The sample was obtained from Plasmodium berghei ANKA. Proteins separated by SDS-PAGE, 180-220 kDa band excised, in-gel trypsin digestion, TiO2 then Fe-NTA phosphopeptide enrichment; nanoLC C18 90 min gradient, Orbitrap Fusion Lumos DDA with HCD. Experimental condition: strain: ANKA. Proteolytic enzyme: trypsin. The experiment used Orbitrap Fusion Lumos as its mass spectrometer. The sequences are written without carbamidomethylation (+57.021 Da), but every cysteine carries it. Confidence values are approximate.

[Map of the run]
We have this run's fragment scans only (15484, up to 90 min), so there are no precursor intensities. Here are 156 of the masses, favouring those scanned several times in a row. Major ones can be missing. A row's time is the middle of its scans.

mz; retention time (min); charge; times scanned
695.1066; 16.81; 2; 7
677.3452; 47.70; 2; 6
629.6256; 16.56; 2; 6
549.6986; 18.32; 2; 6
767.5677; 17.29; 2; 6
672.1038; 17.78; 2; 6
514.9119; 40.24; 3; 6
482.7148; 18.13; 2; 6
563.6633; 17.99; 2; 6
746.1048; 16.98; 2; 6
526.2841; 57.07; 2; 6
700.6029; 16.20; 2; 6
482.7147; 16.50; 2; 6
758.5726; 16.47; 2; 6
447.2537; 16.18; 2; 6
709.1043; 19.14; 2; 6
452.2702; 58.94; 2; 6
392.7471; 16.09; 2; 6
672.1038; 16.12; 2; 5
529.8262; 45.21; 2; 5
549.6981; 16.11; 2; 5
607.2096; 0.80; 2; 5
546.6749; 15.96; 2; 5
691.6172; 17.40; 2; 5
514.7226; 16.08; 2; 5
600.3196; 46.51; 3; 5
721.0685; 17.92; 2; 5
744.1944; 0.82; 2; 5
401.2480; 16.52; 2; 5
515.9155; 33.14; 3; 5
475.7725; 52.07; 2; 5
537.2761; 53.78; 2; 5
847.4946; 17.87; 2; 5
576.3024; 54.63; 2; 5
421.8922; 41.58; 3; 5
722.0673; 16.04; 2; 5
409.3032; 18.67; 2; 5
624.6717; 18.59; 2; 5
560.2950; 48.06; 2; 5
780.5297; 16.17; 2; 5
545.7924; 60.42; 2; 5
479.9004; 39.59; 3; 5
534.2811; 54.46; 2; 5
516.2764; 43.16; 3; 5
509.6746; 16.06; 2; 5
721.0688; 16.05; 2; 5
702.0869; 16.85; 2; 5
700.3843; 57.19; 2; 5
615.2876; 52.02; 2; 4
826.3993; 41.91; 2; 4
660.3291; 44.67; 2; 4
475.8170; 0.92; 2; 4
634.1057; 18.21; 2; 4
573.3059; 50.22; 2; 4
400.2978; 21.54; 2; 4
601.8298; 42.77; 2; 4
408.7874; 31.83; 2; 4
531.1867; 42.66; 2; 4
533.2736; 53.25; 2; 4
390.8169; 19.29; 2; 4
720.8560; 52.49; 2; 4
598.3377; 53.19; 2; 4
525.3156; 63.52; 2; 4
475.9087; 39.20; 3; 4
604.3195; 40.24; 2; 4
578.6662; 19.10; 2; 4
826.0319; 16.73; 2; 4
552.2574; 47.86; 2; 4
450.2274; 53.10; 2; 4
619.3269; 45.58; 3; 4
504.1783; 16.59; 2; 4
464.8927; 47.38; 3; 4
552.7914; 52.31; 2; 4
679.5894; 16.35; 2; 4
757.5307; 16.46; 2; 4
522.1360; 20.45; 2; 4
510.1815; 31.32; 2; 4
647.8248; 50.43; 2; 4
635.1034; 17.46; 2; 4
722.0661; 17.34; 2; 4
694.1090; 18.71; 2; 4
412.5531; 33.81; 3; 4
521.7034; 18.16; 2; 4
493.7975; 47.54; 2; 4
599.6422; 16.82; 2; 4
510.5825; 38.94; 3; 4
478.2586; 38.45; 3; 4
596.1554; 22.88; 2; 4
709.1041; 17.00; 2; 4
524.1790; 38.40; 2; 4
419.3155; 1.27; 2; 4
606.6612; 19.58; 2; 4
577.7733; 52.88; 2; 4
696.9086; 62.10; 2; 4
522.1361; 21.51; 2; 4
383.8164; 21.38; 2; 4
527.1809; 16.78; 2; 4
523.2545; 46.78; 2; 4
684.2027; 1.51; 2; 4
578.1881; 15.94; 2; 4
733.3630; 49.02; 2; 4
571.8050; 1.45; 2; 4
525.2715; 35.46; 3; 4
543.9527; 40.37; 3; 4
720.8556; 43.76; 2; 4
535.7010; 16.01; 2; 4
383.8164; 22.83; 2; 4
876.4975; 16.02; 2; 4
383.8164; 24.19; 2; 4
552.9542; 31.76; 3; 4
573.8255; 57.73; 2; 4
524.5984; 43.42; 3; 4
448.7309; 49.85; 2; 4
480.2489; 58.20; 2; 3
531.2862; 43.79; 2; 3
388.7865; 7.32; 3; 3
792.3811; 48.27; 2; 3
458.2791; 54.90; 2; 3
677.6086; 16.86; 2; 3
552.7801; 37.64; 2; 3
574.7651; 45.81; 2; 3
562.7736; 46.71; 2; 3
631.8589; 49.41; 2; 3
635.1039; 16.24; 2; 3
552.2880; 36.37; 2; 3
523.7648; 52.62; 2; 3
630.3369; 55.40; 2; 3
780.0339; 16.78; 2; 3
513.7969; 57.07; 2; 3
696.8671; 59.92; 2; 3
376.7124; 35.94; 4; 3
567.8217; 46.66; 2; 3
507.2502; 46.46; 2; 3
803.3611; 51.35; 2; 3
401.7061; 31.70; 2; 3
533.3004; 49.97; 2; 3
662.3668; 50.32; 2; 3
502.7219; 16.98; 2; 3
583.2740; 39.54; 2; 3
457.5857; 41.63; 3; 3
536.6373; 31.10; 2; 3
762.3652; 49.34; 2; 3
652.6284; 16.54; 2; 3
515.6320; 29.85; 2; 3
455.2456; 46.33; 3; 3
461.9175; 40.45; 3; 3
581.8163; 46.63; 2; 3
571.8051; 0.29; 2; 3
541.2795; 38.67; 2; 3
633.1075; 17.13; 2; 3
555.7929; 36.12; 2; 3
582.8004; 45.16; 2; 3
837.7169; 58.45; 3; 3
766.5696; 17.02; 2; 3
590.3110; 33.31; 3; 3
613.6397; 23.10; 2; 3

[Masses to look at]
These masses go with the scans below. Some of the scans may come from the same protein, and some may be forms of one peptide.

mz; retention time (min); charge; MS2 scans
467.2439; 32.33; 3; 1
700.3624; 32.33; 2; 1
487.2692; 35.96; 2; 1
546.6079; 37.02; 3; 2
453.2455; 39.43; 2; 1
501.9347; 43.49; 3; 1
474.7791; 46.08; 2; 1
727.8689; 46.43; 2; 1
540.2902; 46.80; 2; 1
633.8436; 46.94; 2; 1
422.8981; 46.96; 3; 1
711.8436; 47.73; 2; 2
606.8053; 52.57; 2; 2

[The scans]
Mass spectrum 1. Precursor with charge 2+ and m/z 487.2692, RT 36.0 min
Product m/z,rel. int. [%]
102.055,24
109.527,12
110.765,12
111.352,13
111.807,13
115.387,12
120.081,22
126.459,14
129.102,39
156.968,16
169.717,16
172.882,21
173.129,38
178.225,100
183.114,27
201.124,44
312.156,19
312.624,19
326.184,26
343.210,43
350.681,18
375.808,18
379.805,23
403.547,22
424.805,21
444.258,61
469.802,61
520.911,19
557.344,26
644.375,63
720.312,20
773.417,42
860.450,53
Ranked matches:
1. LSESITPAR (0.99)
Protein: ATP-dependent RNA helicase, putative (PBANKA_0100900, A0A509ADB0)
Ion assignments: 102.055 = Imm-E, 173.129 = a2, 183.114 = b2-H2O, 201.124 = b2, 312.156 = b3-H2O, 326.184 = y3-NH3, 343.210 = y3, 444.258 = y4, 557.344 = y5, 644.375 = y6, 773.417 = y7, 860.450 = y8

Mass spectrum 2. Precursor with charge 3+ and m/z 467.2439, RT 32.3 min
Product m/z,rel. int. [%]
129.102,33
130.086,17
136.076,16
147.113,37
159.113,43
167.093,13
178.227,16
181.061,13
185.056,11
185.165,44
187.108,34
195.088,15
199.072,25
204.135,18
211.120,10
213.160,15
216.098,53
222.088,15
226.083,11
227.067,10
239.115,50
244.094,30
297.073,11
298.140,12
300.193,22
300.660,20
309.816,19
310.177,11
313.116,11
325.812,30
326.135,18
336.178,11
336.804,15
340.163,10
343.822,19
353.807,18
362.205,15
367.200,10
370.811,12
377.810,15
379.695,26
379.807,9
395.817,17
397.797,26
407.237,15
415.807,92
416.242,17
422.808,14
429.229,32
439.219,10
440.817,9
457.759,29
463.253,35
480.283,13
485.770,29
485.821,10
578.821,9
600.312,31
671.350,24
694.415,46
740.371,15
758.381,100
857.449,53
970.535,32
Ranked matches:
1. NESVLVSAHTSAGK (0.99)
Protein: ATP-dependent RNA helicase, putative (PBANKA_0100900, A0A509ADB0)
Ion assignments: 129.102 = y1-H2O, 130.086 = y1-NH3, 147.113 = y1, 185.165 = internal-VL-CO, 187.108 = y2-NH3, 204.135 = y2, 211.120 = internal-HT-CO, 213.160 = internal-VL, 216.098 = a2, 226.083 = b2-H2O, 227.067 = b2-NH3, 239.115 = internal-HT, 244.094 = b2, 300.193 = internal-SVL, 300.660 = y6 2+, 313.116 = b3-H2O, 336.178 = y7 2+, 362.205 = y4, 379.695 = y8 2+, 429.229 = y9 2+, 463.253 = y5, 485.770 = y10 2+, 578.821 = y12 2+, 600.312 = y6, 671.350 = y7, 740.371 = y8-H2O, 758.381 = y8, 857.449 = y9, 970.535 = y10

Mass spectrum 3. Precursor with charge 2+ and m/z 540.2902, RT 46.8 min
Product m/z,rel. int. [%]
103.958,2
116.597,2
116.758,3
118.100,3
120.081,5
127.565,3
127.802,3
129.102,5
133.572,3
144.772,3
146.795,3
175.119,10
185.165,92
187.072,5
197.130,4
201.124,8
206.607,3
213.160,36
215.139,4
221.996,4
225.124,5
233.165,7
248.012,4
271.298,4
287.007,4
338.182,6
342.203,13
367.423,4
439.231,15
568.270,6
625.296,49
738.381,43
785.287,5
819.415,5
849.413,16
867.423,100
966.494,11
Ranked matches:
1. LVELGETYR (0.99)
Protein: ATP-dependent RNA helicase, putative (PBANKA_0100900, A0A509ADB0)
Ion assignments: 175.119 = y1, 185.165 = a2, 187.072 = internal-GE, 213.160 = b2, 338.182 = y2, 342.203 = b3, 439.231 = y3, 568.270 = y4, 625.296 = y5, 738.381 = y6, 849.413 = y7-H2O, 867.423 = y7, 966.494 = y8

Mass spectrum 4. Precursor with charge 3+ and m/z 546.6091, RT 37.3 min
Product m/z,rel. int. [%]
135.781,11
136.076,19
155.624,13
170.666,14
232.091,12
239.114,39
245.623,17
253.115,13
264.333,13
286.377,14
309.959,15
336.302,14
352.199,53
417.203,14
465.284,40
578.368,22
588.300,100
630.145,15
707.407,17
Ranked matches:
1. THILLENNDPNETK (0.90)
Protein: ATP-dependent RNA helicase, putative (PBANKA_0100900, A0A509ADB0)
Ion assignments: 239.114 = b2, 352.199 = b3, 465.284 = b4, 578.368 = b5, 588.300 = y5, 707.407 = b6

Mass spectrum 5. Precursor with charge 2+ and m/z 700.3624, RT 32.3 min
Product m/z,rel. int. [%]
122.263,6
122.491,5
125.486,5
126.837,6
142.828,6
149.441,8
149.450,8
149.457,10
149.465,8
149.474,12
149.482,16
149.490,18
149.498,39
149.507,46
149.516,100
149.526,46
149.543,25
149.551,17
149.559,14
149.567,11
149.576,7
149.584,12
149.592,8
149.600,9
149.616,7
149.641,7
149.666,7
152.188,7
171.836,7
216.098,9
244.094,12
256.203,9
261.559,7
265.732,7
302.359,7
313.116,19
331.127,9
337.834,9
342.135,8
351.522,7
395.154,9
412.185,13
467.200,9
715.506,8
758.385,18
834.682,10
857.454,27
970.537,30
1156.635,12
The same neutral mass as scan 2, at another charge and at about the same time. Shared peaks include scan 2's b2, y8, y9 and y10.
Ranked matches:
1. NESVLVSAHTSAGK (0.90)
Protein: ATP-dependent RNA helicase, putative (PBANKA_0100900, A0A509ADB0)
Ion assignments: 216.098 = a2, 244.094 = b2, 313.116 = b3-H2O, 331.127 = b3, 412.185 = b4-H2O, 758.385 = y8, 857.454 = y9, 970.537 = y10, 1156.635 = y12

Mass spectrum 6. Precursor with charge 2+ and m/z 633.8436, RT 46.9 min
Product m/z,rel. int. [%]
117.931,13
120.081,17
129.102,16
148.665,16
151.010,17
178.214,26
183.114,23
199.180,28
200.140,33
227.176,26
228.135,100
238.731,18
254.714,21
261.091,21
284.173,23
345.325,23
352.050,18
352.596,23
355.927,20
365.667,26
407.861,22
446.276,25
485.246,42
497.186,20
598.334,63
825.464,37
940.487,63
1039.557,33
Ranked matches:
1. INVDNIISNHK (0.99)
Protein: ATP-dependent RNA helicase, putative (PBANKA_0100900, A0A509ADB0)
Ion assignments: 129.102 = y1-H2O, 199.180 = internal-II-CO, 200.140 = a2, 227.176 = internal-II, 228.135 = b2, 284.173 = y2, 485.246 = y4, 598.334 = y5, 825.464 = y7, 940.487 = y8, 1039.557 = y9

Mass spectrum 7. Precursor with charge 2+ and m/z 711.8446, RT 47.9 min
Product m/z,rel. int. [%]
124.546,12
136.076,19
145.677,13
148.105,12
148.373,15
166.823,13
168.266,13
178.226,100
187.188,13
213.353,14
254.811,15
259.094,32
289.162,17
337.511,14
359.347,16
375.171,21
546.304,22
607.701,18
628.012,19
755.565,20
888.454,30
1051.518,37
Ranked matches:
1. EEIYNEVGSINR (0.90)
Protein: ATP-dependent RNA helicase, putative (PBANKA_0100900, A0A509ADB0)
Ion assignments: 136.076 = Imm-Y, 259.094 = b2, 289.162 = y2, 546.304 = y5, 888.454 = y8, 1051.518 = y9

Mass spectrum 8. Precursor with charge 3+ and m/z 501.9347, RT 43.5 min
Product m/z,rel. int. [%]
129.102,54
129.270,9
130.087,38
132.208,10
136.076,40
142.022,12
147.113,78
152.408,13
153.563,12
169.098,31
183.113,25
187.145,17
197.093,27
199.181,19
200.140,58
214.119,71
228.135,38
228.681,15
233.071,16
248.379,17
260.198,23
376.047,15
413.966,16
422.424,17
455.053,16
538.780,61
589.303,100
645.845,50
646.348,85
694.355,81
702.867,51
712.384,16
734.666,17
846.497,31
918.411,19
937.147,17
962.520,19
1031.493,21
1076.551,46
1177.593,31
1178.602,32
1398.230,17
Ranked matches:
1. VNLTDDSEKEIIK (0.99)
Protein: ATP-dependent RNA helicase, putative (PBANKA_0100900, A0A509ADB0)
Ion assignments: 129.102 = y1-H2O, 130.087 = y1-NH3, 147.113 = y1, 187.145 = y3 2+, 197.093 = b2-NH3, 200.140 = internal-NL-CO, 214.119 = b2, 228.135 = internal-NL, 260.198 = y2, 538.780 = y9 2+, 589.303 = y10 2+, 645.845 = y11 2+, 694.355 = y12-NH3 2+, 702.867 = y12 2+, 846.497 = y7, 1076.551 = y9, 1177.593 = y10, 1178.602 = y10 isotope

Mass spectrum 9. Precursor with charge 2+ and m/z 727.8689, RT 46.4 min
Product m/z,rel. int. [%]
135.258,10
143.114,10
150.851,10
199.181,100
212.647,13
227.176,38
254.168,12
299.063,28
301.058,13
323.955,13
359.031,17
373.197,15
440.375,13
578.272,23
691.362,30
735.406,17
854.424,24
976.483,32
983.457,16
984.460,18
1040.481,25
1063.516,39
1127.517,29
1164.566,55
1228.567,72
Ranked matches:
1. LITSGEYIQM(ox)AGR (0.99)
Protein: ATP-dependent RNA helicase, putative (PBANKA_0100900, A0A509ADB0)
Ion assignments: 199.181 = a2, 227.176 = b2, 578.272 = y5, 691.362 = y6, 854.424 = y7, 976.483 = y9-CH4SO, 983.457 = y8, 984.460 = y8 isotope, 1040.481 = y9, 1063.516 = y10-CH4SO, 1127.517 = y10, 1164.566 = y11-CH4SO, 1228.567 = y11

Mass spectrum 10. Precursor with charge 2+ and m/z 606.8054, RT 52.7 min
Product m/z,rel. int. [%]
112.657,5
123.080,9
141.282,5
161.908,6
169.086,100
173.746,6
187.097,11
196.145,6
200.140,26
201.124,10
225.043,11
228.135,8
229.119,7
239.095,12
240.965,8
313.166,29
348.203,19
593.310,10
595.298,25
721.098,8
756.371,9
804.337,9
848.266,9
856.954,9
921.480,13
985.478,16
Ranked matches:
1. NITQYLTM(ox)GR (0.90)
Protein: ATP-dependent RNA helicase, putative (PBANKA_0100900, A0A509ADB0)
Ion assignments: 200.140 = a2, 228.135 = b2, 593.310 = y5, 756.371 = y6, 921.480 = y8-CH4SO, 985.478 = y8

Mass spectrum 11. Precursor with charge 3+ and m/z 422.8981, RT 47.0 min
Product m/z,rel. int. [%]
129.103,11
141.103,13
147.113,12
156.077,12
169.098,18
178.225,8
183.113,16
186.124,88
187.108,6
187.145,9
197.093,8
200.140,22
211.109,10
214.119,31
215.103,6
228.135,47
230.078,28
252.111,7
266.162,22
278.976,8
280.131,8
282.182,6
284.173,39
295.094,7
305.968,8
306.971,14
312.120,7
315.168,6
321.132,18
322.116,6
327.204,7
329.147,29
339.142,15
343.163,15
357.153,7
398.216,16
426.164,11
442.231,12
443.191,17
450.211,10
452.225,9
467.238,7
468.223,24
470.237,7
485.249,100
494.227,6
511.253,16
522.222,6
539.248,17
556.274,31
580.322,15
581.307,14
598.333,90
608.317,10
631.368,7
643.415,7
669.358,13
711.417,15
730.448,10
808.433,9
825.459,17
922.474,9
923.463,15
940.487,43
The same neutral mass as scan 6, in a different charge state and at about the same time. The peaks in common include scan 6's b2, y2, y4, y5, y7 and y8.
Ranked matches:
1. INVDNIISNHK (0.99)
Protein: ATP-dependent RNA helicase, putative (PBANKA_0100900, A0A509ADB0)
Ion assignments: 129.103 = y1-H2O, 147.113 = y1, 186.124 = internal-NV-CO, 187.108 = internal-VD-CO, 200.140 = a2, 211.109 = b2-NH3, 214.119 = internal-NV, 215.103 = internal-VD, 228.135 = b2, 230.078 = internal-DN, 252.111 = internal-NH, 266.162 = y2-H2O, 284.173 = y2, 315.168 = internal-ISN, 321.132 = internal-SNH-H2O, 327.204 = b3, 329.147 = internal-NVD, 339.142 = internal-SNH, 343.163 = internal-DNI, 398.216 = y3, 442.231 = b4, 443.191 = internal-NVDN, 452.225 = internal-ISNH, 467.238 = y4-H2O, 468.223 = y4-NH3, 485.249 = y4, 539.248 = b5-NH3, 556.274 = b5, 580.322 = y5-H2O, 581.307 = y5-NH3, 598.333 = y5, 669.358 = b6, 711.417 = y6, 808.433 = y7-NH3, 825.459 = y7, 922.474 = y8-H2O, 923.463 = y8-NH3, 940.487 = y8

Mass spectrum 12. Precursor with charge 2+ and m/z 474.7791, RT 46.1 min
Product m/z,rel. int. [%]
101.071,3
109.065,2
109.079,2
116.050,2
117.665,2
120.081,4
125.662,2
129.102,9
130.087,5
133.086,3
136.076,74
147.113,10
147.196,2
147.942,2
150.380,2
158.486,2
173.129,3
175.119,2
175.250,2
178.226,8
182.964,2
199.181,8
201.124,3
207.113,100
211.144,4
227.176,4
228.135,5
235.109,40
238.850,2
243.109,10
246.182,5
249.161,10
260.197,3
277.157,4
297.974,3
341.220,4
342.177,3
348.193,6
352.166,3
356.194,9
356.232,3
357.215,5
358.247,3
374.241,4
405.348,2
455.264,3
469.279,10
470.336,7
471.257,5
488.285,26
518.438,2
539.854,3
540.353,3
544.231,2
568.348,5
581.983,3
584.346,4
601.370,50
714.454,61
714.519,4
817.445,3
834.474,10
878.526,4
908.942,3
Ranked matches:
1. AYLLNQVK (0.99)
Protein: ATP-dependent RNA helicase, putative (PBANKA_0100900, A0A509ADB0)
Ion assignments: 101.071 = Imm-Q, 129.102 = y1-H2O, 130.087 = y1-NH3, 136.076 = Imm-Y, 147.113 = y1, 199.181 = internal-LL-CO, 207.113 = a2, 227.176 = internal-LL, 228.135 = internal-LN, 235.109 = b2, 243.109 = internal-NQ, 246.182 = y2, 249.161 = internal-YL-CO, 277.157 = internal-YL, 341.220 = internal-LLN, 342.177 = internal-NQV, 348.193 = b3, 356.194 = internal-LNQ, 356.232 = y3-H2O, 357.215 = y3-NH3, 374.241 = y3, 455.264 = internal-LNQV, 469.279 = internal-LLNQ, 471.257 = y4-NH3, 488.285 = y4, 584.346 = y5-NH3, 601.370 = y5, 714.454 = y6

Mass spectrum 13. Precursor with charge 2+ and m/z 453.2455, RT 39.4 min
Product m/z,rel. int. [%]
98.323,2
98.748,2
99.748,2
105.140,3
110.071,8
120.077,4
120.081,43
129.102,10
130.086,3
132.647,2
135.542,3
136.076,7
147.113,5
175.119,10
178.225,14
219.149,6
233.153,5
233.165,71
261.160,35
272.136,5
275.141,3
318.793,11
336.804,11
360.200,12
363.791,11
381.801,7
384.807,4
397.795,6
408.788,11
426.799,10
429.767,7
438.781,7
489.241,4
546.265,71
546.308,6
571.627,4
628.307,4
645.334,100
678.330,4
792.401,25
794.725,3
Ranked matches:
1. LFVGEANR (0.99)
Protein: ATP-dependent RNA helicase, putative (PBANKA_0100900, A0A509ADB0)
Ion assignments: 120.081 = Imm-F, 175.119 = y1, 233.165 = a2, 261.160 = b2, 272.136 = y2-NH3, 360.200 = y3, 489.241 = y4, 546.265 = y5, 628.307 = y6-NH3, 645.334 = y6, 792.401 = y7

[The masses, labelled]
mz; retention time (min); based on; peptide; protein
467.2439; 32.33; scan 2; NESVLVSAHTSAGK; ATP-dependent RNA helicase, putative (A0A509ADB0)
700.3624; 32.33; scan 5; NESVLVSAHTSAGK; ATP-dependent RNA helicase, putative (A0A509ADB0)
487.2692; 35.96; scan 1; LSESITPAR; ATP-dependent RNA helicase, putative (A0A509ADB0)
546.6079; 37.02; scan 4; THILLENNDPNETK; ATP-dependent RNA helicase, putative (A0A509ADB0)
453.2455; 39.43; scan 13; LFVGEANR; ATP-dependent RNA helicase, putative (A0A509ADB0)
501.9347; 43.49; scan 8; VNLTDDSEKEIIK; ATP-dependent RNA helicase, putative (A0A509ADB0)
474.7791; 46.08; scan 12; AYLLNQVK; ATP-dependent RNA helicase, putative (A0A509ADB0)
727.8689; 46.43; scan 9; LITSGEYIQM(ox)AGR; ATP-dependent RNA helicase, putative (A0A509ADB0)
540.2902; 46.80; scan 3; LVELGETYR; ATP-dependent RNA helicase, putative (A0A509ADB0)
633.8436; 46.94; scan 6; INVDNIISNHK; ATP-dependent RNA helicase, putative (A0A509ADB0)
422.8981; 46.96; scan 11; INVDNIISNHK; ATP-dependent RNA helicase, putative (A0A509ADB0)
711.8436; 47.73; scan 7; EEIYNEVGSINR; ATP-dependent RNA helicase, putative (A0A509ADB0)
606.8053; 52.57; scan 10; NITQYLTM(ox)GR; ATP-dependent RNA helicase, putative (A0A509ADB0)

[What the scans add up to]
- Scans 1, 2, 3, 4, 5, 6, 7, 8, 9, 10, 11, 12 and 13: 11 peptides of ATP-dependent RNA helicase, putative (PBANKA_0100900, A0A509ADB0). These scans cover residues 92-102, 113-124, 199-207, 227-240, 487-499, 589-601, 629-636, 712-719, 737-750, 785-793 and 801-810 of its 1300 residues.